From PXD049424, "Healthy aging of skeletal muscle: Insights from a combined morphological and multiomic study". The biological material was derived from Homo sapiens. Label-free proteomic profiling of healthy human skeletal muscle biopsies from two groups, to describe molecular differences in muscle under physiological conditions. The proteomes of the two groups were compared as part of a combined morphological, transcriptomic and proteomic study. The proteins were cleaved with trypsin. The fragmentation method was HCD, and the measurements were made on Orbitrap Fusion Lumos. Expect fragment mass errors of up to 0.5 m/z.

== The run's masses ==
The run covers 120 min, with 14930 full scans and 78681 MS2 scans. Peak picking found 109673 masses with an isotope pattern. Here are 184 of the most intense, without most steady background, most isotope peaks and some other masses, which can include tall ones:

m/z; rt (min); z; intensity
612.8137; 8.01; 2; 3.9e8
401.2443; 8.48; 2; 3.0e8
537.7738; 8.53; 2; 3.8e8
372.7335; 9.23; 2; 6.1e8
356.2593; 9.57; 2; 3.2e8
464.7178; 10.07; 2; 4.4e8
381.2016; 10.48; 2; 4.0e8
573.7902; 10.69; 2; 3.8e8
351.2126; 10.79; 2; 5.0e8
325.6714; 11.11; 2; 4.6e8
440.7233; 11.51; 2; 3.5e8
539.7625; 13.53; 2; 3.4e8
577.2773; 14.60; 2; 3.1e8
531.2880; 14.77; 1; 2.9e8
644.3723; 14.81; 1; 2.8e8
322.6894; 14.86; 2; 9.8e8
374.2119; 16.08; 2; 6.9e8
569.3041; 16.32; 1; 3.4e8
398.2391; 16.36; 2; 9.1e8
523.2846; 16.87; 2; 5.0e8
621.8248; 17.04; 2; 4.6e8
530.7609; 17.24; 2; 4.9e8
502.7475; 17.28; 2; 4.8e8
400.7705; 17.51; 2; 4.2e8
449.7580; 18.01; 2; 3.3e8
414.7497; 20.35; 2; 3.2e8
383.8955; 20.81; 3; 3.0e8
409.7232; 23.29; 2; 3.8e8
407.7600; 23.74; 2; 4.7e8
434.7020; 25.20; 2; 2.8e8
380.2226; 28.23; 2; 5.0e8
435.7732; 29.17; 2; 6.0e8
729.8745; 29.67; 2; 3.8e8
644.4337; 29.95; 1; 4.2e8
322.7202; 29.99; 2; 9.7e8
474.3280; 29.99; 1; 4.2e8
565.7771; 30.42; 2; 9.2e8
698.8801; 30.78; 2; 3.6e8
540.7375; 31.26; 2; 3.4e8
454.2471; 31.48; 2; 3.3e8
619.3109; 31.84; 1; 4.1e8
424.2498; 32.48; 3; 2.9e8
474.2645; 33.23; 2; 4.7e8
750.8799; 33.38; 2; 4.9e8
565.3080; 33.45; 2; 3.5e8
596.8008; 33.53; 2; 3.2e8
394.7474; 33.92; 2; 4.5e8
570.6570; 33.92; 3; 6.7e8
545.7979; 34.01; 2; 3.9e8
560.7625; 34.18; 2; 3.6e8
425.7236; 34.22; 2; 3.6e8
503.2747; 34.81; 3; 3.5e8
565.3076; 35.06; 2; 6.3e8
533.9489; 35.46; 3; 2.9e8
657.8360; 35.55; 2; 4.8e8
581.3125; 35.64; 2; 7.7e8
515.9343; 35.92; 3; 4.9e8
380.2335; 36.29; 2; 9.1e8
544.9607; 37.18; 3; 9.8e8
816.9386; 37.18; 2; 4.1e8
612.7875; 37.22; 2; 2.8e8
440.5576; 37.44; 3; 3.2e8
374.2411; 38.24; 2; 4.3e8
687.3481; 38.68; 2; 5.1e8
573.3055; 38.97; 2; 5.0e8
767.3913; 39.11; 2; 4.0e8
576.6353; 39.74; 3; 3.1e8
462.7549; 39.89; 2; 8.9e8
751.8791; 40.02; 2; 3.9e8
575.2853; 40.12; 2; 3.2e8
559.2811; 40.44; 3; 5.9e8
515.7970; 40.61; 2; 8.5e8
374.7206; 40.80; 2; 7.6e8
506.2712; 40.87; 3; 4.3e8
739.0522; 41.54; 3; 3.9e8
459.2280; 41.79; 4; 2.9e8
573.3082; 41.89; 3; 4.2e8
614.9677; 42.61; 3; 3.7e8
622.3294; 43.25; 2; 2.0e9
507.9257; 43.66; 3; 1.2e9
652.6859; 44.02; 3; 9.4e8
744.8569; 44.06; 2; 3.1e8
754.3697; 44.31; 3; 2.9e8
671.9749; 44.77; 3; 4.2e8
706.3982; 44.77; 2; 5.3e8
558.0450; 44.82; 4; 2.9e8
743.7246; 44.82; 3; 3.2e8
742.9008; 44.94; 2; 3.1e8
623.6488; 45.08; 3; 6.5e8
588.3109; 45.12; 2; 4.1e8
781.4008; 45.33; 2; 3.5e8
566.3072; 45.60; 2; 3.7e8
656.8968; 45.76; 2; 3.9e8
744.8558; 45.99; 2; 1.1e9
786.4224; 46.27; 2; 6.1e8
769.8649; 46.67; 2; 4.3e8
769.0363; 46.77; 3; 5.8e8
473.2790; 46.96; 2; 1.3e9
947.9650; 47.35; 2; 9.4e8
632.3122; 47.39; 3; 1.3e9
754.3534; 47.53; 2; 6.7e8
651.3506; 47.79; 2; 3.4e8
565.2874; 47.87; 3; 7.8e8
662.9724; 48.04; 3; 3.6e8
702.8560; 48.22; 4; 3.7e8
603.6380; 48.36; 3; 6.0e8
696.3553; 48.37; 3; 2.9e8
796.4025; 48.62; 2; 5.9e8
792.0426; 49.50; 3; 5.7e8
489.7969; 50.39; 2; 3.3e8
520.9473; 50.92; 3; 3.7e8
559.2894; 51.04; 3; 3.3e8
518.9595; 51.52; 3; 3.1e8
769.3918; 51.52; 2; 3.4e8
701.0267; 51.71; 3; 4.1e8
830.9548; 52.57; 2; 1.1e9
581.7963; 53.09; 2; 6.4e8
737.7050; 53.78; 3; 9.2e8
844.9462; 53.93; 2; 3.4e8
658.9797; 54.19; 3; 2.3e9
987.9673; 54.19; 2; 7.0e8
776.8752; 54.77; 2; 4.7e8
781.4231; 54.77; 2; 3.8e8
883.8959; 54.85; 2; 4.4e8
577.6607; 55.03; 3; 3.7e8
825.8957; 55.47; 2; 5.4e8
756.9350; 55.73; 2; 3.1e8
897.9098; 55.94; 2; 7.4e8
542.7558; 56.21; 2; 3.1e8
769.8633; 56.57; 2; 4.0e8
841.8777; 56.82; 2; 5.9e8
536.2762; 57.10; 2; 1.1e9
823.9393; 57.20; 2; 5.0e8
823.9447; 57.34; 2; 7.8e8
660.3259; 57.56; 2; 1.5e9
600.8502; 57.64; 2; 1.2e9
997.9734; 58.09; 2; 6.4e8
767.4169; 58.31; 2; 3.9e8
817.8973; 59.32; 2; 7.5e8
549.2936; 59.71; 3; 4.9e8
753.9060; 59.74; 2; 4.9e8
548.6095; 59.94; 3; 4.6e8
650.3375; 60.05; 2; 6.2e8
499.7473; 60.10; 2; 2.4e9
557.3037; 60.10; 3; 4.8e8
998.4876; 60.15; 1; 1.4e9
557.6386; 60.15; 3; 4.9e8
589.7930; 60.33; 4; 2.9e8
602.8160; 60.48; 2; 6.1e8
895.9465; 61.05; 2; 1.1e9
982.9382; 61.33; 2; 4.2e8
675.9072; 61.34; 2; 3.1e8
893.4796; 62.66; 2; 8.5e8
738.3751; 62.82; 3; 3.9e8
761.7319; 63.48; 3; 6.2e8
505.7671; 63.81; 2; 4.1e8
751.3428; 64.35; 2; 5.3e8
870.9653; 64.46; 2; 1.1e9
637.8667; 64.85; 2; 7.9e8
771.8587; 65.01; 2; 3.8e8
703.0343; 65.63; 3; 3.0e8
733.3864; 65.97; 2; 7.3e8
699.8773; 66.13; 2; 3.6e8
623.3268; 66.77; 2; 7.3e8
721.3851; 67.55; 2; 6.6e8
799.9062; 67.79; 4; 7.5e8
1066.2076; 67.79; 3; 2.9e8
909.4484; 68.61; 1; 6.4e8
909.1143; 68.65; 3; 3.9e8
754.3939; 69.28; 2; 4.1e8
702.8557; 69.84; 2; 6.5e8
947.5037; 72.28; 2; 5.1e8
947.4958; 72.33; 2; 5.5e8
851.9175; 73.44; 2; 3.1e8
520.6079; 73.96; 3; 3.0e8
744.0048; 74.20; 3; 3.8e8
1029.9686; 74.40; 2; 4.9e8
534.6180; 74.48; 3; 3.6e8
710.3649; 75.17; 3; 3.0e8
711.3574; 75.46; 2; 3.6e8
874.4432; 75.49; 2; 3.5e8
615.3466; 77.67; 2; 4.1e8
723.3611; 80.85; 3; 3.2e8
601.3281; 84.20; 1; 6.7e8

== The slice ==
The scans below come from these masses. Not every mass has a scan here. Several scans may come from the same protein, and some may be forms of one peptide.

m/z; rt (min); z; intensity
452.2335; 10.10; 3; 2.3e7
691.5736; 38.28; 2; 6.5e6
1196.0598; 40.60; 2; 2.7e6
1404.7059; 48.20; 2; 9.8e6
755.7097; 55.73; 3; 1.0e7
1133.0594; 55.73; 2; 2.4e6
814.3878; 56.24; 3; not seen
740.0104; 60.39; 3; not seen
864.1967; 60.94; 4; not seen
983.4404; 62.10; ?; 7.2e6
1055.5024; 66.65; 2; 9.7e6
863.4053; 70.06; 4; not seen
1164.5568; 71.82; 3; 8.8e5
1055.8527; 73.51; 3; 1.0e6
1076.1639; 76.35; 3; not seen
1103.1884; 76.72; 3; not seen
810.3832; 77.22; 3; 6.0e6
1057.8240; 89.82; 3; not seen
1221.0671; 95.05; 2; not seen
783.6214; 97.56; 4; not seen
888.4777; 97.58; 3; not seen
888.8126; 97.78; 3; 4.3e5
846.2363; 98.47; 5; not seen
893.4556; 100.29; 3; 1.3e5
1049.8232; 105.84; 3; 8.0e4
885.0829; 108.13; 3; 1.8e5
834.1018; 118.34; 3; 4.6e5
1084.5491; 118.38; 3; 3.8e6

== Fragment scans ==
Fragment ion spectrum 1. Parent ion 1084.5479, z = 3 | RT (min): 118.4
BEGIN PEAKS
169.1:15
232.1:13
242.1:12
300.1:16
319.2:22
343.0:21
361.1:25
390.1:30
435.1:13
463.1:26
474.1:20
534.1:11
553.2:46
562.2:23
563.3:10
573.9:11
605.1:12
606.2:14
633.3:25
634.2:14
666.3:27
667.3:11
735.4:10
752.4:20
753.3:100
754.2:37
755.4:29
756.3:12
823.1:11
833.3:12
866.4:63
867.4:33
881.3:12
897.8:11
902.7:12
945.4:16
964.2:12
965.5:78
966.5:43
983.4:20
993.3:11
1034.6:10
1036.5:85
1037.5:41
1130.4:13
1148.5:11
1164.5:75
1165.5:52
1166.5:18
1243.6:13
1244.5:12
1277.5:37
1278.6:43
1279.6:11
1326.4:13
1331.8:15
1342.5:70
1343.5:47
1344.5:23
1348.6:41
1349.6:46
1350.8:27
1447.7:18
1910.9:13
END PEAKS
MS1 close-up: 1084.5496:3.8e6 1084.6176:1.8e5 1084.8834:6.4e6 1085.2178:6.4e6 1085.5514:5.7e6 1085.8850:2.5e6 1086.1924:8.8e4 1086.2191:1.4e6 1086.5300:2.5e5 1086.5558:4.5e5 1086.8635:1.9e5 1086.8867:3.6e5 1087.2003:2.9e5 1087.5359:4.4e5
Sequences that fit:
1) MTQIMFETFNVPAMYVAIQAVLSLYASGR	near certain
Protein: Actin, alpha skeletal muscle (ACTA1, P68133) (or a close relative)
Fragment ions:
y2+ 232.1
y3+ 319.2
b3+ 361.1
y4+ 390.1
b4+ 474.1
y5+ 553.2
b5+ 605.1
y6+ 666.3
y6+ M+1 667.3
y7-H2O+ or b6-NH3+ 735.4
b6+ 752.4
y7+ 753.3
y7+ M+1 754.2
y8+ 866.4
y8+ M+1 867.4
b7+ 881.3
b15++ 902.7
y9+ 965.5
y9+ M+1 966.5
y10+ 1036.5
y10+ M+1 1037.5
y11+ 1164.5
y11+ M+1 1165.5
b10+ 1243.6
b10+ M+1 1244.5
y12+ 1277.5
y13-NH3+ 1331.8
b11+ 1342.5
b11+ M+1 1343.5
y13+ 1348.6
y14+ 1447.7

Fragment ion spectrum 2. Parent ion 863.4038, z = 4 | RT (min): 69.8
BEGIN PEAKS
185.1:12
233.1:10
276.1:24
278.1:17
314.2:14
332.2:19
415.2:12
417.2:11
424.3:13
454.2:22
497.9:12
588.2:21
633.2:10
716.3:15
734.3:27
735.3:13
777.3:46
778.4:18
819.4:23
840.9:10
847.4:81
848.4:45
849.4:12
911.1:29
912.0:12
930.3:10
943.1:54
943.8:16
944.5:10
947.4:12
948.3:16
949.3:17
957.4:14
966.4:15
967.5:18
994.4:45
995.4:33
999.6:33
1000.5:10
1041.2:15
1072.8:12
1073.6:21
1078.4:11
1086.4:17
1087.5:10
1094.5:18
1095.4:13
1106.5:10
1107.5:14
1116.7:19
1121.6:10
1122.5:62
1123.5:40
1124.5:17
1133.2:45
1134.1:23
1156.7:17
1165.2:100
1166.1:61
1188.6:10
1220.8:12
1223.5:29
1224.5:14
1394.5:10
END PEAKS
Sequences that fit:
1) FRCPETLFQPSFIGM[+15.9949]ESAGIHETTYNSIMK	very likely
Protein: Actin, alpha skeletal muscle (ACTA1, P68133) (or a close relative)
Fragment ions:
a2+ 276.1
y2+ 278.1
b7++ 424.3
b8++ 497.9
b5+ 633.2
b6-H2O+ 716.3
b6+ 734.3
b6+ M+1 735.3
y21+++ 777.3
y15++ 840.9
b7+ 847.4
b7+ M+1 848.4
y17++ 943.1
y8+ 957.4
a8+ 966.4
b8+ 994.4
b8+ M+1 995.4
y18++ 999.6
y9+ 1086.4
y9+ M+1 1087.5
a9+ 1094.5
y20-H2O++ 1107.5
y20++ 1116.7
b9+ 1122.5
b9+ M+1 1123.5
y21++ 1165.2
y10+ 1223.5
y10+ M+1 1224.5

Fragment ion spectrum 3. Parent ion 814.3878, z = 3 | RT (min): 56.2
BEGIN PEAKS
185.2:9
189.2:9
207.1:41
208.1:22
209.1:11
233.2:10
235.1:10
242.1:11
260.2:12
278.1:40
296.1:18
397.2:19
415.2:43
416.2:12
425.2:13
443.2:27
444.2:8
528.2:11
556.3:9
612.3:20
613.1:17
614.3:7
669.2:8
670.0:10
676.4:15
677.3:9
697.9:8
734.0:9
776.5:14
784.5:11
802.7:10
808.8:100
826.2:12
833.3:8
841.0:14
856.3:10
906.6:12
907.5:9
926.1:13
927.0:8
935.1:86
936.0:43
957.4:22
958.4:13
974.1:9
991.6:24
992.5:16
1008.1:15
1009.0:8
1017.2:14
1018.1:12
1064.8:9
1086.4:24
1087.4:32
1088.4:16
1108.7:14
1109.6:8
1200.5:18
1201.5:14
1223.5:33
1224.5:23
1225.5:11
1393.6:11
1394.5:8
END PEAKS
Against scan 2, the neutral mass is about 1009.44 Da lighter. Shared peaks include scan 2's y2+, y8+, y9+, y10+ and y15++.
Sequences that fit:
1) QPSFIGMESAGIHETTYNSIMK	near certain
Protein: Actin, alpha skeletal muscle (ACTA1, P68133) (or a close relative)
Fragment ions:
y2-H2O+ 260.2
y2+ 278.1
b3-NH3+ 296.1
b4-NH3+ 443.2
b4-NH3+ M+1 444.2
b5-NH3+ 556.3
b6-H2O+ or y10++ 612.3
y14++ 776.5
b15-H2O++ 784.5
y15++ 841.0
y7+ 856.3
y16++ 906.6
y17++ 935.1
y8+ 957.4
y8+ M+1 958.4
y18++ 991.6
y9+ 1086.4
b11-H2O+ 1087.4
b11-H2O+ M+1 1088.4
y20++ 1108.7
b12-H2O+ 1200.5
b12-H2O+ M+1 1201.5
y10+ 1223.5
y10+ M+1 1224.5
y12+ 1393.6
y12+ M+1 1394.5

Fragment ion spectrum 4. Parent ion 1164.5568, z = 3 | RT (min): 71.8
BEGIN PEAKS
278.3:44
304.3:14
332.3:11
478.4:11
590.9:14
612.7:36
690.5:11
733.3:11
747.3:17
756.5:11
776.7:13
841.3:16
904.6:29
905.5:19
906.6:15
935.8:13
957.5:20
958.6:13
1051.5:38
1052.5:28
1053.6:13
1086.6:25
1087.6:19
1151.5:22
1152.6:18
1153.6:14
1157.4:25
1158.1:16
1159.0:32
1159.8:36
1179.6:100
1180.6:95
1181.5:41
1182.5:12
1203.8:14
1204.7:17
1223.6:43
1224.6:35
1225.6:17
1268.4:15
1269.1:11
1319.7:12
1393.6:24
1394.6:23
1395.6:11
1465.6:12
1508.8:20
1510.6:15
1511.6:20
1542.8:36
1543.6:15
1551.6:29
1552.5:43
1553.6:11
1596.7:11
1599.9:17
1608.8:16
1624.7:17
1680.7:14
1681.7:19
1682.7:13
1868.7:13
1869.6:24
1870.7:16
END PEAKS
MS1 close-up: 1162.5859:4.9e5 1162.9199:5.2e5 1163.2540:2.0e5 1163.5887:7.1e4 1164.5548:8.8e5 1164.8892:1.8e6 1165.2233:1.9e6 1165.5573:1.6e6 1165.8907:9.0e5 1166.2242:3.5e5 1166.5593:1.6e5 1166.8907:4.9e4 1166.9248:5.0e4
Relative to scan 2, this peptide measures about 41.06 Da heavier. Shared peaks include scan 2's y2+, y8+, y9+ and y10+.
Sequences that fit:
1) FRC[+57.0215]PETLFQPSFIGMESAGIHETTYNSIMK	near certain
Protein: Actin, alpha skeletal muscle (ACTA1, P68133) (or a close relative)
Fragment ions:
y2+ 278.3
b2+ 304.3
y4+ 478.4
y10++ 612.7
b5+ 690.5
y15++ or b14++ 841.3
b7+ 904.6
b7+ M+1 905.5
y8+ 957.5
y8+ M+1 958.6
b8+ 1051.5
b8+ M+1 1052.5
y9+ 1086.6
y9+ M+1 1087.6
y21++ 1157.4
parent-H2O+++ 1159.0
b9+ 1179.6
b21++ 1203.8
y10+ 1223.6
y10+ M+1 1224.6
b22++ 1268.4
y11-NH3+ 1319.7
y12+ 1393.6
y12+ M+1 1394.6
b27++ or y14+ 1551.6

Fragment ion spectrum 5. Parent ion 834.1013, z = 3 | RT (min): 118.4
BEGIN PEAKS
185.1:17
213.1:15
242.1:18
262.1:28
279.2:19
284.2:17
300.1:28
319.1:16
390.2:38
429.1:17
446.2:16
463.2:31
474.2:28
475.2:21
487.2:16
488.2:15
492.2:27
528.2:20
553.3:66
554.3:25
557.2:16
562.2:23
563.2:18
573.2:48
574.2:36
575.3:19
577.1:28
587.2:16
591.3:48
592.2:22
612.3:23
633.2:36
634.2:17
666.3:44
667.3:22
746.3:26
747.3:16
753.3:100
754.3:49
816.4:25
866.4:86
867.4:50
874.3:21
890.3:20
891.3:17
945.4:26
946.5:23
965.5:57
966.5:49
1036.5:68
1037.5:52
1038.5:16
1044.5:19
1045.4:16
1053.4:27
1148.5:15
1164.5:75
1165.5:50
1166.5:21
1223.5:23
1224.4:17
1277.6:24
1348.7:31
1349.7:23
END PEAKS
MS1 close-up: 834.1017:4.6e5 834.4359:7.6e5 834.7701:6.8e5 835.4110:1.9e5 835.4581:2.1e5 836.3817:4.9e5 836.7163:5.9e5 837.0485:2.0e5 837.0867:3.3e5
Compared with scan 1, the neutral mass is about 751.34 Da lighter. Recurring here: that scan's y6+, y7+, y8+, y9+, y10+, y11+, y12+ and y13+. Shifted by that mass: scan 1's b10+ to 492.2 (b4+ here), b11+ to 591.3 (b5+ here).
Sequences that fit:
1) ETFNVPAMYVAIQAVLSLYASGR	near certain
Protein: Actin, alpha skeletal muscle (ACTA1, P68133) (or a close relative)
Fragment ions:
b2-H2O+ 213.1
y3+ 319.1
y4+ 390.2
b4-H2O+ 474.2
b4+ 492.2
y5+ 553.3
y5+ M+1 554.3
b5-H2O+ 573.2
b5+ 591.3
b5+ M+1 592.2
b11++ 612.3
y6+ 666.3
y6+ M+1 667.3
y7+ 753.3
y7+ M+1 754.3
y8+ 866.4
y8+ M+1 867.4
b16++ 874.3
b8+ 890.3
y9+ 965.5
y10+ 1036.5
y10+ M+1 1037.5
b9+ 1053.4
y11+ 1164.5
y11+ M+1 1165.5
b11+ 1223.5
b11+ M+1 1224.4
y12+ 1277.6
y13+ 1348.7
y13+ M+1 1349.7

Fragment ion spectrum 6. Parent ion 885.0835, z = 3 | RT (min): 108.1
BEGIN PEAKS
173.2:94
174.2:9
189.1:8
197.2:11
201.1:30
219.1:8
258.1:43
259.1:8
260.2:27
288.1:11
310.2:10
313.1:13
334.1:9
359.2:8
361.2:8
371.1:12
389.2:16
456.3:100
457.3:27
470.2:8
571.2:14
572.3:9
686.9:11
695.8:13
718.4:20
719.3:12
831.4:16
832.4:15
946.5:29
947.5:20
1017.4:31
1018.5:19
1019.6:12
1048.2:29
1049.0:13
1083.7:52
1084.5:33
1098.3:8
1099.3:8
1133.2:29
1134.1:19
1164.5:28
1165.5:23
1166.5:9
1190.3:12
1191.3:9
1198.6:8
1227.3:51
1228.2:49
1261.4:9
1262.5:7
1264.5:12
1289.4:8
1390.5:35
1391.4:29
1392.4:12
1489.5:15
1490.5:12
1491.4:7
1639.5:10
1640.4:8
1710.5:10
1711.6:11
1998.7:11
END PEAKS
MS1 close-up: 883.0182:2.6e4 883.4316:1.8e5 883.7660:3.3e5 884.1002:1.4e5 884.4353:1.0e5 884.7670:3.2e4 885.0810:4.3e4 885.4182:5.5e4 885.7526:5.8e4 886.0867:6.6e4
Sequences that fit:
1) TVGMVAGDEESYEVFADLFDPVIK + a sodium ion in place of a proton (+21.982 Da) (site open)	very likely
Protein: Creatine kinase S-type, mitochondrial (CKMT2, P17540)
Fragment ions:
a2+ 173.2
b2+ 201.1
b3+ 258.1
y2+ 260.2
y3+ 359.2
a4+ 361.2
b4-H2O+ 371.1
b4+ 389.2
y4+ 456.3
y4+ M+1 457.3
b5-H2O+ 470.2
y5+ 571.2
b13-H2O++ 686.9
b13++ 695.8
y6+ 718.4
y6+ M+1 719.3
y7+ 831.4
y8+ 946.5
y8+ M+1 947.5
y9+ 1017.4
y9+ M+1 1018.5
y18++ 1048.2
y19++ 1083.7
b11+ 1098.3
y20++ 1133.2
y10+ 1164.5
y10+ M+1 1165.5
y21++ 1198.6
y22++ 1227.3
b12+ 1261.4
b12+ M+1 1262.5
b13+ 1390.5
b13+ M+1 1391.4
b14+ 1489.5
b14+ M+1 1490.5

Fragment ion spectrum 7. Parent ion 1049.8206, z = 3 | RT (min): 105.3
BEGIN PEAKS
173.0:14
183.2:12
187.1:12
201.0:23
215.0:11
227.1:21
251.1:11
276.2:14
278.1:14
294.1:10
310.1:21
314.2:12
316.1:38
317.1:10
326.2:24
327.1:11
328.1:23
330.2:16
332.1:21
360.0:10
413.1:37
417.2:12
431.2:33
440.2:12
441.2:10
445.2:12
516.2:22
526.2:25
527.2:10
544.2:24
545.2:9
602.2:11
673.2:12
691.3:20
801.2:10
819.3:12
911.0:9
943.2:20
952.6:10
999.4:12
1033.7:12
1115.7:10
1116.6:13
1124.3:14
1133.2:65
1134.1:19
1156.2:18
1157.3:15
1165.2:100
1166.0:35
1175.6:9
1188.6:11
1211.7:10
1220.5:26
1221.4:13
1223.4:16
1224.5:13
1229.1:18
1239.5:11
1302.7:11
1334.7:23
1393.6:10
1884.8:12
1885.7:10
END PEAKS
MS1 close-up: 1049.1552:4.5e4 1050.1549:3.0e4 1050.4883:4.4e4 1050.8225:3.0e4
Sequences that fit:
1) CPETLFQPSFIGM[+15.9949]ESAGIHETTYNSIMK	toss-up
2) CPETLFQPSFIGMESAGIHETTYNSIM[+15.9949]K	toss-up
The fragments leave the site open.
Protein: Actin, alpha skeletal muscle (ACTA1, P68133) (or a close relative)
Fragment ions for the first candidate:
a2+ 173.0
b2+ 201.0
y2+ 278.1
b3+ 330.2
b4-H2O+ 413.1
b4+ 431.2
a5+ 516.2
b5-H2O+ 526.2
b5-H2O+ M+1 527.2
b5+ 544.2
b5+ M+1 545.2
b6+ 691.3
b7-H2O+ 801.2
b7+ 819.3
y17++ 943.2
y18++ 999.4
y20++ 1116.6
y21-H2O++ 1156.2
y21++ 1165.2
y10+ 1223.4
y10+ M+1 1224.5
y22++ 1229.1
y23++ 1302.7
y12+ 1393.6
y17+ 1884.8
y17+ M+1 1885.7

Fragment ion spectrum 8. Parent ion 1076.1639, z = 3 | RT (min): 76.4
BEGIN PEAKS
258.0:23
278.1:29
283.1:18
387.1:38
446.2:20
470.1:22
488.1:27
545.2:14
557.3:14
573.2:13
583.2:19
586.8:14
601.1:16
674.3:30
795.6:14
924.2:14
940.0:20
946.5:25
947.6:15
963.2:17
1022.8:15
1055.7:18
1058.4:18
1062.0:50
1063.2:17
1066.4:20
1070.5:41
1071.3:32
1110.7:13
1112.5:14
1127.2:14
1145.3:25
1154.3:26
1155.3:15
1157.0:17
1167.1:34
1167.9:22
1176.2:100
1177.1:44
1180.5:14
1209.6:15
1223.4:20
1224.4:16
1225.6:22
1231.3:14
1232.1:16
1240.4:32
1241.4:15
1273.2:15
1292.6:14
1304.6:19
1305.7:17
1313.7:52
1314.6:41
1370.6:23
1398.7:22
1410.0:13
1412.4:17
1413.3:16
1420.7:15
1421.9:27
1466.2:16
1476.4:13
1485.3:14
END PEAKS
Sequences that fit:
1) C[+57.0215]PETLFQPSFIGM[+15.9949]ESAGIHETTYNSIMK, carrying a sodium ion in place of a proton (+21.982 Da) at an undetermined site	long shot
2) C[+57.0215]PETLFQP[+15.9949]SFIGMESAGIHETTYNSIMK, carrying a sodium ion in place of a proton (+21.982 Da) at an undetermined site	long shot
The fragments leave the site open.
Protein: Actin, alpha skeletal muscle (ACTA1, P68133) (or a close relative), if the peptide is right
Fragment ions for the first candidate:
b2+ 258.0
y2+ 278.1
b3+ 387.1
b4+ 488.1
a5+ 573.2
b5-H2O+ 583.2
b5+ 601.1
y27+++ 1022.8
b19-H2O++ 1062.0
y21-H2O++ 1167.1
y21++ 1176.2
y10+ 1223.4
y10+ M+1 1224.4
y22++ 1240.4
a11+ 1292.6
y23-H2O++ 1304.6
y23++ 1313.7
y24++ 1370.6
y25++ 1420.7
b26-H2O++ 1466.2
y26++ 1485.3

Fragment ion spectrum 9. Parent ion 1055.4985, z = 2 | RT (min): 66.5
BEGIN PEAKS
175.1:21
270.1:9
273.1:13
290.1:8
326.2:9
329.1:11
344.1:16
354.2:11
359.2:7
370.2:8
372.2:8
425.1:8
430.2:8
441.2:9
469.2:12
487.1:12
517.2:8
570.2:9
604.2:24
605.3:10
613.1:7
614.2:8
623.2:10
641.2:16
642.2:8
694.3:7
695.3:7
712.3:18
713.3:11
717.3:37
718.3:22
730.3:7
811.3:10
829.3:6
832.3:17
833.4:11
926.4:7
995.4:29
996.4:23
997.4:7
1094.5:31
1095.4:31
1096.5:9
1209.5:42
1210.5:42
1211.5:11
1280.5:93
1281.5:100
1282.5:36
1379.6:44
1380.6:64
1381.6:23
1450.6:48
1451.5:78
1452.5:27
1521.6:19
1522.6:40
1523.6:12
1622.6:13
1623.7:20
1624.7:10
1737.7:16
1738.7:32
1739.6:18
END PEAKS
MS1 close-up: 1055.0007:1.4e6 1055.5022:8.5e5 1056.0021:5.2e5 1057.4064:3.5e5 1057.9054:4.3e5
Sequences that fit:
1) GTGGVDTAAVADVYDISNIDR selected as M+1	long shot
2) GTGGVDTAAVADVYDISN[+0.9840]IDR	long shot
Either deamidation, or the instrument picked a heavier isotope.
Protein: Creatine kinase S-type, mitochondrial (CKMT2, P17540), if the peptide is right
Fragment ions for the first candidate:
y1+ 175.1
b4+ 273.1
y2+ 290.1
a5+ 344.1
b5-H2O+ 354.2
b5+ 372.2
b6-H2O+ 469.2
b6+ 487.1
y4+ 517.2
b7-H2O+ 570.2
y5+ 604.2
y5+ M+1 605.3
b8-H2O+ 641.2
b9-H2O+ 712.3
y6+ 717.3
y6+ M+1 718.3
b9+ 730.3
b10-H2O+ 811.3
b10+ 829.3
y7+ 832.3
y7+ M+1 833.4
y8+ 995.4
y8+ M+1 996.4
y9+ 1094.5
y10+ 1209.5
y11+ 1280.5
y12+ 1379.6
y13+ 1450.6
y14+ 1521.6
y15+ 1622.6
y16+ 1737.7

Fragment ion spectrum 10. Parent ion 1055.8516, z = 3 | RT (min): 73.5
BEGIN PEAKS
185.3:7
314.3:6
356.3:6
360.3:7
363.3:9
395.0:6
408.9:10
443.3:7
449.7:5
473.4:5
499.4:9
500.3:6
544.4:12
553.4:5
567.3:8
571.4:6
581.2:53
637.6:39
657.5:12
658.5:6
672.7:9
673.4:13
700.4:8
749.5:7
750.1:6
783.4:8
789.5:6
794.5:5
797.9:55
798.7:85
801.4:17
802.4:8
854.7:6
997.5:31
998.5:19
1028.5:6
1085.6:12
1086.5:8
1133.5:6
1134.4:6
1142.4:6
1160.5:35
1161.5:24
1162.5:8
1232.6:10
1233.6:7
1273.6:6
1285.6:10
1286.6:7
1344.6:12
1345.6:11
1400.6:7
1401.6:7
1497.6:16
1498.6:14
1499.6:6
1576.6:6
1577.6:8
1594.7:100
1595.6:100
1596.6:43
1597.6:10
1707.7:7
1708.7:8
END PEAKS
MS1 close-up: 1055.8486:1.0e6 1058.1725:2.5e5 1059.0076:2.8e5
Sequences that fit:
1) SPEEGAETPVYLALLPPDAEGPHGQFVSEK selected as M+1	very likely
Protein: Carbonyl reductase [NADPH] 1 (CBR1, P16152)
Fragment ions:
b3+ 314.3
y3+ 363.3
b4+ 443.3
b9++ 449.7
b10++ 499.4
b6+ 571.4
b12++ 637.6
b13++ 672.7
y14++ 749.5
y7+ 794.5
y15++ 797.9
b8+ 801.4
b8+ M+1 802.4
y16++ 854.7
b10+ 997.5
b10+ M+1 998.5
y9+ 1028.5
y10+ 1085.6
y10+ M+1 1086.5
b11-H2O+ 1142.4
b11+ 1160.5
b11+ M+1 1161.5
b12+ 1273.6
y12+ 1285.6
y12+ M+1 1286.6
b13+ 1344.6
b13+ M+1 1345.6
y13+ 1400.6
y14+ 1497.6
y14+ M+1 1498.6
y15-H2O+ 1576.6
y15+ 1594.7
y15+ M+1 1595.6
y16+ 1707.7
y16+ M+1 1708.7

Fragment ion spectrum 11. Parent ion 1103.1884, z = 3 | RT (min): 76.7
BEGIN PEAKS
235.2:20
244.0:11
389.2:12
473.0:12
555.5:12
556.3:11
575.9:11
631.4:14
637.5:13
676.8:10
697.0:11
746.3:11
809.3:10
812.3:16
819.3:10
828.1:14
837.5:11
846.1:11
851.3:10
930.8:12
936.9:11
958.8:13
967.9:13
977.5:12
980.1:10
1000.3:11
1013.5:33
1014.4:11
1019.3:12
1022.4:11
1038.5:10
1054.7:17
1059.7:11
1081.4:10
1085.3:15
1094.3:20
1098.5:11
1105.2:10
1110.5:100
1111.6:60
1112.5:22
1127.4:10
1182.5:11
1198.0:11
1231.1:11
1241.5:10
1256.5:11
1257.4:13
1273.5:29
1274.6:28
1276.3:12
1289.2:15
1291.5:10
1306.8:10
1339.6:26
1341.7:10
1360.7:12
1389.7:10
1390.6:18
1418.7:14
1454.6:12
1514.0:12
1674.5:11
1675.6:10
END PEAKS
Sequences that fit:
1) YVGFDSWDKYQMGDQNVYPGPIDNSGLLK selected as M+1	very likely
Fragment ions:
a2+ 235.2
y6+ 631.4
y12++ 637.5
y7+ 746.3
b16++ 967.9
y10+ 1013.5
y10+ M+1 1014.4
b9-NH3+ 1081.4
b9+ 1098.5
y20++ 1105.2
y11+ 1110.5
y11+ M+1 1111.6
y12-NH3+ 1256.5
y12+ 1273.5
y12+ M+1 1274.6
b11+ 1389.7

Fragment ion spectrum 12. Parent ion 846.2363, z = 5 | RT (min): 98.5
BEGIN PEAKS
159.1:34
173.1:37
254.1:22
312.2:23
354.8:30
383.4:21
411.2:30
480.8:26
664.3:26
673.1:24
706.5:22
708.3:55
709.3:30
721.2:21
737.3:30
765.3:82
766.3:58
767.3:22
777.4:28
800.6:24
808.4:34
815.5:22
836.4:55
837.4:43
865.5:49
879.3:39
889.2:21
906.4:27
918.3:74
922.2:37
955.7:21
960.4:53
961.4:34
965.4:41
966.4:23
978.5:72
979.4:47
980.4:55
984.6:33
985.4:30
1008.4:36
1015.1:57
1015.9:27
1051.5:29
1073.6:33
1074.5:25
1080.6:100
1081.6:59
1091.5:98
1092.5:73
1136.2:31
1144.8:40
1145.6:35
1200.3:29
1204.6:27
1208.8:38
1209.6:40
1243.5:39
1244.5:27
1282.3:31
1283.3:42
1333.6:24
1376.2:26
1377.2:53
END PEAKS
Sequences that fit:
1) KYSVWIGGSILASLSTFQQMWITKQEYDEAGPSIVHR selected as M+1	very likely
Protein: Actin, alpha skeletal muscle (ACTA1, P68133)
Fragment ions:
imm W 159.1
y2+ 312.2
y6++ 354.8
y7++ 383.4
y3+ 411.2
b5+ 664.3
y6+ 708.3
y6+ M+1 709.3
y7+ 765.3
b6+ 777.4
y8+ 836.4
y15++ 865.5
b17++ 906.4
y24+++ 955.7
b9-H2O+ 960.4
b9-H2O+ M+1 961.4
y9+ 965.4
y9+ M+1 966.4
b9+ 978.5
b9+ M+1 979.4
y25+++ 984.6
y26+++ 1008.4
y17++ 1015.1
b10-H2O+ 1073.6
y18++ or y10+ 1080.6
b10+ 1091.5
b10+ M+1 1092.5
y19++ 1144.8
b11+ 1204.6
y20++ 1208.8
y11+ 1243.5
y11+ M+1 1244.5
y21++ 1282.3
y34+++ 1283.3
y23++ 1376.2

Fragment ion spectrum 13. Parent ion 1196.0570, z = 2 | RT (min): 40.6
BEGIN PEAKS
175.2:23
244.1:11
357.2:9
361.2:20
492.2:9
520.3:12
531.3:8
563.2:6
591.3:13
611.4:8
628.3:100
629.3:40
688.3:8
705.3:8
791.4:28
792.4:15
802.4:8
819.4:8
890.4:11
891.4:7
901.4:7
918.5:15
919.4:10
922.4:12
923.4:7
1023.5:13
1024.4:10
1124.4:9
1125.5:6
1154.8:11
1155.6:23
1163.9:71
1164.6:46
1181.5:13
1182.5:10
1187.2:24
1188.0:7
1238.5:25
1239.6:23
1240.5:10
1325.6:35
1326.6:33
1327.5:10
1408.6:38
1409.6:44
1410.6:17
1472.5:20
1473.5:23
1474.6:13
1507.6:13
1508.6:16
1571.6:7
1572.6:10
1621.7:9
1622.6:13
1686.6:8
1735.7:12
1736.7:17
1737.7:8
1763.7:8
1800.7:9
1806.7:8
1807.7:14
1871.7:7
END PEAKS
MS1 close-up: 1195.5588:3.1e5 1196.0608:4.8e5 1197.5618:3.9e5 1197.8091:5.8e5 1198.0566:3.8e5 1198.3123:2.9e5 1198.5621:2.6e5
Sequences that fit:
1) KDLYANNVM[+15.9949]SGGTTMYPGIADR selected as M+1	toss-up
2) KDLYANN[+0.9840]VM[+15.9949]SGGTTMYPGIADR	long shot
Either deamidation, or the instrument picked a heavier isotope.
Protein: Actin, alpha skeletal muscle (ACTA1, P68133), if the peptide is right
Fragment ions for the first candidate:
y1+ 175.2
b2+ 244.1
b3+ 357.2
y3+ 361.2
a4+ 492.2
b4+ 520.3
y5+ 531.3
a5+ 563.2
b5+ 591.3
y6+ 628.3
y6+ M+1 629.3
b6-NH3+ 688.3
b6+ 705.3
y7+ 791.4
y7+ M+1 792.4
b7-NH3+ 802.4
b7+ 819.4
a8+ 890.4
b8-NH3+ 901.4
b8+ 918.5
b8+ M+1 919.4
y8+ 922.4
y8+ M+1 923.4
y9+ 1023.5
y9+ M+1 1024.4
y10+ 1124.4
y10+ M+1 1125.5
y11-NH3+ 1164.6
y11+ 1181.5
y11+ M+1 1182.5
y12+ 1238.5
y12+ M+1 1239.6
y13+ 1325.6
y13+ M+1 1326.6
y14+ 1472.5

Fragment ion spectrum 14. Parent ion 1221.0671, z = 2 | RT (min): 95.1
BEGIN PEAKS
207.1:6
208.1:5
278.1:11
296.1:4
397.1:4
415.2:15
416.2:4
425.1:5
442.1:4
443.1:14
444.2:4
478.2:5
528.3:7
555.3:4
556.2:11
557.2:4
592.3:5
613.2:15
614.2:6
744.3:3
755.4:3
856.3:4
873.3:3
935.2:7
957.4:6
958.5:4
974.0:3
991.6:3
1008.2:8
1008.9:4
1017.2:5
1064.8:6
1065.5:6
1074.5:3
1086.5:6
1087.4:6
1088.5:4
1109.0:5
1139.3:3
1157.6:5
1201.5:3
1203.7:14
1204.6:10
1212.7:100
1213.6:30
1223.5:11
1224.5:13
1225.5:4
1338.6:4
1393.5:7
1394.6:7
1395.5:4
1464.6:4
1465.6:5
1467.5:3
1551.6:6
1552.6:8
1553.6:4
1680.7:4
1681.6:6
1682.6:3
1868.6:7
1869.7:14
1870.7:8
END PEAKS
The same neutral mass as scan 3, in a different charge state, but 39 min later. Shared peaks include scan 3's y2+, y7+, y8+, y9+, y10+ and y12+.
Sequences that fit:
1) QPSFIGMESAGIHETTYNSIMK	very likely
Protein: Actin, alpha skeletal muscle (ACTA1, P68133) (or a close relative)
Fragment ions:
y2+ 278.1
b3-NH3+ 296.1
b4-H2O+ 442.1
b4-NH3+ 443.1
b4-NH3+ M+1 444.2
y4+ 478.2
b5-H2O+ 555.3
b5-NH3+ 556.2
b5-NH3+ M+1 557.2
y5+ 592.3
b6-NH3+ 613.2
b6-NH3+ M+1 614.2
b7-NH3+ 744.3
y6+ 755.4
y7+ 856.3
b8-NH3+ 873.3
y8+ 957.4
y8+ M+1 958.5
y9+ 1086.5
b11-H2O+ 1087.4
b12-NH3+ 1201.5
y10+ 1223.5
b13-NH3+ 1338.6
y12+ 1393.5
y12+ M+1 1394.6
y13+ 1464.6
b14-NH3+ 1467.5
y14+ 1551.6
y15+ 1680.7
y17+ 1868.6

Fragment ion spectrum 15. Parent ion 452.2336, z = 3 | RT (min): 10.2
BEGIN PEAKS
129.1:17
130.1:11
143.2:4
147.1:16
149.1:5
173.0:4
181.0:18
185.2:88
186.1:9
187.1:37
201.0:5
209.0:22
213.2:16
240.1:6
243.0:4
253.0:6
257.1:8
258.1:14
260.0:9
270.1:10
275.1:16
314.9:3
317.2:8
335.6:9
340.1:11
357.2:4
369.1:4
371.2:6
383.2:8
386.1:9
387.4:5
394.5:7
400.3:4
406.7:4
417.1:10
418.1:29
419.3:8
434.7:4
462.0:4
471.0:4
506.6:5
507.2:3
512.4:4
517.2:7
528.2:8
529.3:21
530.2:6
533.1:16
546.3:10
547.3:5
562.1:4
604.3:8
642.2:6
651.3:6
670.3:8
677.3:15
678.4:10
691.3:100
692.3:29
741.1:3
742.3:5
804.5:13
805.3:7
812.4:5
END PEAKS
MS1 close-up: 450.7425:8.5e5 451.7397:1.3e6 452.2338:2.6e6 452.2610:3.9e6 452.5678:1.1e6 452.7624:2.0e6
Sequences that fit:
1) FNTVSESGTATLK	very likely
Protein: Uncharacterized protein C6orf132 (C6orf132, Q5T0Z8)
Fragment ions:
y1-H2O+ 129.1
y1+ 147.1
y2+ 260.0
b6++ 340.1
b7++ 383.2
y5+ 533.1
y12++ 604.3
y7+ 677.3

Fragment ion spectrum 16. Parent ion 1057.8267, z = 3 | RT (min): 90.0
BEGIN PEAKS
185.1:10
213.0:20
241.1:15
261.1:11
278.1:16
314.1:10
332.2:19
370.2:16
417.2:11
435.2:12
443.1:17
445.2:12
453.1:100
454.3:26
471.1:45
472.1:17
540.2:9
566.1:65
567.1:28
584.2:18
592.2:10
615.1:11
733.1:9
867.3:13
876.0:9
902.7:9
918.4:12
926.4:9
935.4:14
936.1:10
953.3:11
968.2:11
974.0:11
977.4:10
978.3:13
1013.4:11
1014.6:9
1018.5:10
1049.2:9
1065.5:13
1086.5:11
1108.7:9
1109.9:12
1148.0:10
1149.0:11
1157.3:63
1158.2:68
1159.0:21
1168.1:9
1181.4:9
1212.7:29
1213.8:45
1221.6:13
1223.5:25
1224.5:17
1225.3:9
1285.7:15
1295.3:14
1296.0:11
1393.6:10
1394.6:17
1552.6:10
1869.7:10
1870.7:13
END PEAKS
Sequences that fit: none found

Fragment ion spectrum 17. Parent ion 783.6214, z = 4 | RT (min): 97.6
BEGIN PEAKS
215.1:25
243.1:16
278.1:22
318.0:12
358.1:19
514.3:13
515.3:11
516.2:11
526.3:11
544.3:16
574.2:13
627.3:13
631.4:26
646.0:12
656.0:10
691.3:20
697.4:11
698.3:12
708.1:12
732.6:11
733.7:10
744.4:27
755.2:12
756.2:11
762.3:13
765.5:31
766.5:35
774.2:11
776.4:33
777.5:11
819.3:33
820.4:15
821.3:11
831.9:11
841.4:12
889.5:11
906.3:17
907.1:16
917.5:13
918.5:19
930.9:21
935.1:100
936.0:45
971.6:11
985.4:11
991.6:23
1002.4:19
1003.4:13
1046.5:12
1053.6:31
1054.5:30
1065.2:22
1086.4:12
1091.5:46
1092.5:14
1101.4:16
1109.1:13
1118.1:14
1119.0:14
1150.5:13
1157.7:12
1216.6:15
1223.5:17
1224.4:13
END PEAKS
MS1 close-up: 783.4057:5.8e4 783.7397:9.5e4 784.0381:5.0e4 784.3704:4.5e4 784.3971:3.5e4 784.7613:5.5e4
Against scan 4, the neutral mass is about 360.19 Da lighter. Recurring here: that scan's y2+, y9+ and y10+. Shifted by that mass: scan 4's b7+ to 544.3 (b5+ here), b8+ to 691.3 (b6+ here), b9+ to 819.3 (b7+ here).
Sequences that fit:
1) CPETLFQPSFIGMESAGIHETTYNSIMK	near certain
Protein: Actin, alpha skeletal muscle (ACTA1, P68133) (or a close relative)
Fragment ions:
y2+ 278.1
b5+ 544.3
b6+ 691.3
y12++ 697.4
y6+ 755.2
y14++ 776.4
b7+ 819.3
b7+ M+1 820.4
y15++ 841.4
b17-H2O++ 889.5
y16++ 906.3
y17++ 935.1
b9-H2O+ 985.4
y18++ 991.6
y19++ 1065.2
y9+ 1086.4
b10+ 1150.5
y10+ 1223.5
y10+ M+1 1224.4

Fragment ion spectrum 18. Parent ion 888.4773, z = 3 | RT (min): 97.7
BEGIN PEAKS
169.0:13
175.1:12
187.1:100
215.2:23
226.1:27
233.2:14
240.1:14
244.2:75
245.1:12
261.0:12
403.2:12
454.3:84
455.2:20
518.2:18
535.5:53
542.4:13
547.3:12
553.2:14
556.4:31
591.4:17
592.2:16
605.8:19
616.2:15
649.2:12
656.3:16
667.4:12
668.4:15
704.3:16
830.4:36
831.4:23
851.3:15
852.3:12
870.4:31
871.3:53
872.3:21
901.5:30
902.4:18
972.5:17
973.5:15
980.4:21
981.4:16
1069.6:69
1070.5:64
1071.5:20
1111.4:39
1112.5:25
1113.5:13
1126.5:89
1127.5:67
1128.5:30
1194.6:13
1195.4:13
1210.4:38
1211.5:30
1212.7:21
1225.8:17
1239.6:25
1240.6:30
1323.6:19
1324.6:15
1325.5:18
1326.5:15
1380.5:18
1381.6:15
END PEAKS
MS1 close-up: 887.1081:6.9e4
Sequences that fit:
1) TIPYSDKLFEMVLGPAAYNVPLPK	near certain
Protein: MICOS complex subunit MIC60 (IMMT, Q16891)
Fragment ions:
a2+ 187.1
b2+ 215.2
y2-H2O+ 226.1
y2+ 244.2
b7++ 403.2
y4+ 454.3
y4+ M+1 455.2
y10++ 535.5
y5+ 553.2
y6+ 667.4
y7+ 830.4
y7+ M+1 831.4
y8+ 901.5
y8+ M+1 902.4
y9+ 972.5
y10+ 1069.6
y11+ 1126.5
y11+ M+1 1127.5
b10+ 1194.6
b22++ 1210.4
y12+ 1239.6
b11+ 1325.5
b11+ M+1 1326.5

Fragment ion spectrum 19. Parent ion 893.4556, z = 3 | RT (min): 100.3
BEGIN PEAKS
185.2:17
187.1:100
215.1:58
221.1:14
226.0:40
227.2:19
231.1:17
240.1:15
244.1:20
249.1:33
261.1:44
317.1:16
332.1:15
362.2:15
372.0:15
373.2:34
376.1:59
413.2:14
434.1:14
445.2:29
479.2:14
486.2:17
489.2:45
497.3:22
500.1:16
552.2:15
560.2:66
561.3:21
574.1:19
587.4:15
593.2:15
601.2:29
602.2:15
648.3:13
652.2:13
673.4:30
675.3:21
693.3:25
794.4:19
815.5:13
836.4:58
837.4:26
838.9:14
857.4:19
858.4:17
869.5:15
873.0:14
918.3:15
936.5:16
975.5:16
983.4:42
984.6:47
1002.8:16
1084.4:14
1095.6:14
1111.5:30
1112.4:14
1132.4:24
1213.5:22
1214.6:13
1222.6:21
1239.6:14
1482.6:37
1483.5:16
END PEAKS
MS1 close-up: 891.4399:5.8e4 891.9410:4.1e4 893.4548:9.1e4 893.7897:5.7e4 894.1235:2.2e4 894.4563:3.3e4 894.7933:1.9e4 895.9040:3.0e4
Sequences that fit:
1) TIFTFTPQFIDQQQFYLALDNK	near certain
Protein: Phosphorylase b kinase regulatory subunit alpha, skeletal muscle isoform (PHKA1, P46020)
Fragment ions:
a2+ 187.1
b2+ 215.1
y2-NH3+ 244.1
y2+ 261.1
b3+ 362.2
y3+ 376.1
b4-H2O+ 445.2
y4+ 489.2
y5+ 560.2
y5+ M+1 561.3
y6+ 673.4
y11-H2O++ 675.3
b6-H2O+ 693.3
y7+ 836.4
y7+ M+1 837.4
b8-H2O+ 918.3
y16-H2O++ 975.5
y8+ 983.4
y16++ 984.6
b18++ 1095.6
y9+ 1111.5
y9+ M+1 1112.4
y10-NH3+ 1222.6
y10+ 1239.6
y12+ 1482.6
y12+ M+1 1483.5

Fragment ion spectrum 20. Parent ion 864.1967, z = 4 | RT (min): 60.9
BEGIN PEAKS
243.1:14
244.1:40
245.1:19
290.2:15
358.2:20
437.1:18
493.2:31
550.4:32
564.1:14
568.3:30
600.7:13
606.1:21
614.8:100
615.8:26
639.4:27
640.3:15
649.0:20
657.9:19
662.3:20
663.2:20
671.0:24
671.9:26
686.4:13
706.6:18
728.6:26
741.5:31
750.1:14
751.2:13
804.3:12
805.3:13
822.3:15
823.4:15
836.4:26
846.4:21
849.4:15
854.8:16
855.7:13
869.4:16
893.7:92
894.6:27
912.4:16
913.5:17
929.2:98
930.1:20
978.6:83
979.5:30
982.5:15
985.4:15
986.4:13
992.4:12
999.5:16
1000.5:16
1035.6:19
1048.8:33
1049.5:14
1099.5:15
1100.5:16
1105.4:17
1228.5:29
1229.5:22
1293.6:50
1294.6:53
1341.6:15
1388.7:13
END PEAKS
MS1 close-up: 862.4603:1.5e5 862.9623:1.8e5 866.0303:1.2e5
Sequences that fit:
1) IWHHTFYNELR[+0.9840]VAPEEHPTLLTEAPLNPK	very likely
Protein: Actin, alpha skeletal muscle (ACTA1, P68133) (or a close relative)
Fragment ions:
y2+ 244.1
y3+ 358.2
b3+ 437.1
b7++ 493.2
b8++ 550.4
y5+ 568.3
b9++ 614.8
y6+ 639.4
y6+ M+1 640.3
b11++ 750.1
b6-H2O+ 804.3
b6+ 822.3
y8+ 869.4
y16++ 893.7
y17++ 929.2
y18++ 978.6
y9+ 982.5
b7+ 985.4
b8+ 1099.5
b9+ 1228.5
b9+ M+1 1229.5
y12+ 1293.6
b10+ 1341.6

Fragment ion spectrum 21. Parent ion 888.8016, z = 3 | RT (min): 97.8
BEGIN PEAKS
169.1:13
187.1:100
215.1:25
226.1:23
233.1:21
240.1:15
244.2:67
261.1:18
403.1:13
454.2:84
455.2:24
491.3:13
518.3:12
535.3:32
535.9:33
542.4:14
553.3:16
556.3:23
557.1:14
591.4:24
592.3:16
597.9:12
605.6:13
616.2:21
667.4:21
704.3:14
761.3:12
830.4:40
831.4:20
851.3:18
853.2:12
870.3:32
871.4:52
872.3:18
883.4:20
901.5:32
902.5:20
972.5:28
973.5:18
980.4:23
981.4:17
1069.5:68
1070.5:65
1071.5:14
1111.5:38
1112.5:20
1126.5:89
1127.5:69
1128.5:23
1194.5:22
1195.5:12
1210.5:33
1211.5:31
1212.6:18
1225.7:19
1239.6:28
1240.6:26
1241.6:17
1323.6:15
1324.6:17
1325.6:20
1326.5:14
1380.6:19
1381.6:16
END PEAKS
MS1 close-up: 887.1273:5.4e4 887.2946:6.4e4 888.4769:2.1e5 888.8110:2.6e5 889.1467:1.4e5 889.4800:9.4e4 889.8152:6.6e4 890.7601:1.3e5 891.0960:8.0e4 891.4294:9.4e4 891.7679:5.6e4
Sequences that fit:
1) TIPYSDKLFEMVLGPAAYN[+0.9840]VPLPK	long shot
2) TIPYSDKLFEMVLGPAAYNVPLPK selected as M+1	long shot
Either deamidation, or the instrument picked a heavier isotope.
Protein: MICOS complex subunit MIC60 (IMMT, Q16891), if the peptide is right
Fragment ions for the first candidate:
a2+ 187.1
b2+ 215.1
y2-H2O+ 226.1
y2+ 244.2
b7++ 403.1
y4+ 454.2
y4+ M+1 455.2
y5-H2O+ 535.3
y10++ 535.9
y5+ 553.3
b10++ 597.9
b12-NH3++ or b12-H2O++ 704.3
y7+ 831.4
b8-NH3+ 901.5
y8+ 902.5
y9+ 973.5
y10+ 1070.5
y10+ M+1 1071.5
b10+ 1194.5
b10+ M+1 1195.5
y22++ 1225.7
b11+ 1325.6
b11+ M+1 1326.5

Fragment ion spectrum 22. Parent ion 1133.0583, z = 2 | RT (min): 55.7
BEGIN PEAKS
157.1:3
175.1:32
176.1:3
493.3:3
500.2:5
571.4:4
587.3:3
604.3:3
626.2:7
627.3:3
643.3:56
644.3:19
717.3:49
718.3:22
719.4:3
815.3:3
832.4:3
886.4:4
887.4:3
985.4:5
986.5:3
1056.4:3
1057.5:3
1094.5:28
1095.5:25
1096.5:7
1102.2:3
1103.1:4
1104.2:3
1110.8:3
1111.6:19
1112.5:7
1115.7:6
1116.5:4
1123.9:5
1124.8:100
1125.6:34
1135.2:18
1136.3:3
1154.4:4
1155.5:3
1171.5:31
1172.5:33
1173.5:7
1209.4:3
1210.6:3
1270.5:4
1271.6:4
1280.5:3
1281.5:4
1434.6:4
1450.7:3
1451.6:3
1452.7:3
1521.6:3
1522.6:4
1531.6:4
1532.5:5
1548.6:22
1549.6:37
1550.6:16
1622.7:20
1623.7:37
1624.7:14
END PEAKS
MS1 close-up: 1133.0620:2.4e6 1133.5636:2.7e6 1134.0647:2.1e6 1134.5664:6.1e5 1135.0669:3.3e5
Sequences that fit:
1) RGTGGVDTAAVADVYDISNIDR	near certain
Protein: Creatine kinase S-type, mitochondrial (CKMT2, P17540)
Fragment ions:
y1-H2O+ 157.1
y1+ 175.1
y5-NH3+ 587.3
y5+ 604.3
b7-NH3+ 626.2
b7-NH3+ M+1 627.3
b7+ 643.3
b7+ M+1 644.3
y6+ 717.3
y6+ M+1 718.3
y7+ 832.4
b10+ 886.4
b11+ 985.4
b11+ M+1 986.5
b12+ 1056.4
y9+ 1094.5
parent-NH3++ 1124.8
b13-NH3+ 1154.4
b13-NH3+ M+1 1155.5
b13+ 1171.5
y10+ 1209.4
y10+ M+1 1210.6
b14+ 1270.5
y11+ 1280.5
y13+ 1450.7
y13+ M+1 1451.6
y14+ 1521.6
b16-NH3+ 1531.6
b16+ 1548.6
y15+ 1622.7

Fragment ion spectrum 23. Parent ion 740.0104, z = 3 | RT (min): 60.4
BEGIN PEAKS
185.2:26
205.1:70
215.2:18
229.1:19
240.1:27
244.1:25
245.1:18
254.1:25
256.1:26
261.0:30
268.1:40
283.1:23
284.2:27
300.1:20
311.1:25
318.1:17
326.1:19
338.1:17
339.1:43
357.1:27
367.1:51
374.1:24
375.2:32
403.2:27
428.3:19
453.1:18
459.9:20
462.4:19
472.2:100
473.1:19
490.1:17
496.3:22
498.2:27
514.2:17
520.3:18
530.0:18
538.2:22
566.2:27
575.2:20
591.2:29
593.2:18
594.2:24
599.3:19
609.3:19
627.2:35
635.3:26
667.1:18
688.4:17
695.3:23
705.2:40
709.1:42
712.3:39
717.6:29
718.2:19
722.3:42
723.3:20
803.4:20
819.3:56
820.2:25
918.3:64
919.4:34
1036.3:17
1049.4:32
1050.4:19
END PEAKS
Sequences that fit:
1) KDLYANNVMSGGTTMYPGIAD	near certain
Protein: Actin, alpha skeletal muscle (ACTA1, P68133)
Fragment ions:
y2+ 205.1
b2+ 244.1
y3+ 318.1
b3-H2O+ 339.1
b3+ 357.1
y4+ 375.2
b8++ 459.9
y5+ 472.2
y5+ M+1 473.1
b4+ 520.3
b5+ 591.2
y6+ 635.3
b6+ 705.2
b7+ 819.3
b7+ M+1 820.2
b8+ 918.3
b8+ M+1 919.4
b9+ 1049.4
b9+ M+1 1050.4

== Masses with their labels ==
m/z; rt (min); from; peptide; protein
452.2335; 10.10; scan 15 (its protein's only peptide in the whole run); FNTVSESGTATLK; C6orf132 (rests on one peptide)
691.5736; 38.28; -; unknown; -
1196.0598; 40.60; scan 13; KDLYANNVM[+15.9949]SGGTTMYPGIADR selected as M+1 (uncertain); ACTA1, if the peptide is right
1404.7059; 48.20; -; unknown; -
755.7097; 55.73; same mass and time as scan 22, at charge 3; RGTGGVDTAAVADVYDISNIDR; CKMT2
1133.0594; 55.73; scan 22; RGTGGVDTAAVADVYDISNIDR; CKMT2
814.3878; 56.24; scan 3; QPSFIGMESAGIHETTYNSIMK; ACTA1 (or a close relative)
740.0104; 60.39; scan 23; KDLYANNVMSGGTTMYPGIAD; ACTA1
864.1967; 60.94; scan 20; IWHHTFYNELR[+0.9840]VAPEEHPTLLTEAPLNPK; ACTA1 (or a close relative)
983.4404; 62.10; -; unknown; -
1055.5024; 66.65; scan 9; GTGGVDTAAVADVYDISNIDR selected as M+1 (only a guess); CKMT2, if the peptide is right
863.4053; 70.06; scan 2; FRCPETLFQPSFIGM[+15.9949]ESAGIHETTYNSIMK; ACTA1 (or a close relative)
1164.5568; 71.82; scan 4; FRC[+57.0215]PETLFQPSFIGMESAGIHETTYNSIMK; ACTA1 (or a close relative)
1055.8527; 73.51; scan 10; SPEEGAETPVYLALLPPDAEGPHGQFVSEK selected as M+1; CBR1
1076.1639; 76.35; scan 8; C[+57.0215]PETLFQPSFIGM[+15.9949]ESAGIHETTYNSIMK with a sodium ion in place of a proton (+21.982 Da) (unlocalised) (only a guess); ACTA1 (or a close relative), if the peptide is right
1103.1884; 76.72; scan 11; YVGFDSWDKYQMGDQNVYPGPIDNSGLLK selected as M+1; -
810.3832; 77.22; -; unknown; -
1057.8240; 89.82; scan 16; unknown; -
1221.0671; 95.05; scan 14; QPSFIGMESAGIHETTYNSIMK; ACTA1 (or a close relative)
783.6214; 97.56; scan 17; CPETLFQPSFIGMESAGIHETTYNSIMK; ACTA1 (or a close relative)
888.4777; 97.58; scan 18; TIPYSDKLFEMVLGPAAYNVPLPK; IMMT
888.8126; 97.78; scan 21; TIPYSDKLFEMVLGPAAYN[+0.9840]VPLPK (only a guess); IMMT, if the peptide is right
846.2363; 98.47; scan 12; KYSVWIGGSILASLSTFQQMWITKQEYDEAGPSIVHR selected as M+1; ACTA1
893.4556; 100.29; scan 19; TIFTFTPQFIDQQQFYLALDNK; PHKA1
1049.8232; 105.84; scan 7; CPETLFQPSFIGM[+15.9949]ESAGIHETTYNSIMK (site uncertain); ACTA1 (or a close relative)
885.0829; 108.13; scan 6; TVGMVAGDEESYEVFADLFDPVIK with a sodium ion in place of a proton (+21.982 Da); the site is not settled; CKMT2
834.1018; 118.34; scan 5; ETFNVPAMYVAIQAVLSLYASGR; ACTA1 (or a close relative)
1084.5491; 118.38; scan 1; MTQIMFETFNVPAMYVAIQAVLSLYASGR; ACTA1 (or a close relative)

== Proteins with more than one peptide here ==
- Scans 1, 2, 3, 4, 5, 7, 12, 14, 17, 20 and 23: 8 peptides of Actin, alpha skeletal muscle (ACTA1, P68133). These scans cover residues 87-115, 121-149, 257-286, 293-313 and 338-374 of its 377 residues. 6 of the peptides could also come from a close relative. Scans 8 and 13 may belong here too.
- Scans 6 and 22: 2 peptides of Creatine kinase S-type, mitochondrial (CKMT2, P17540). These scans cover residues 105-128 and 354-375 of its 419 residues. Scan 9 may belong here too.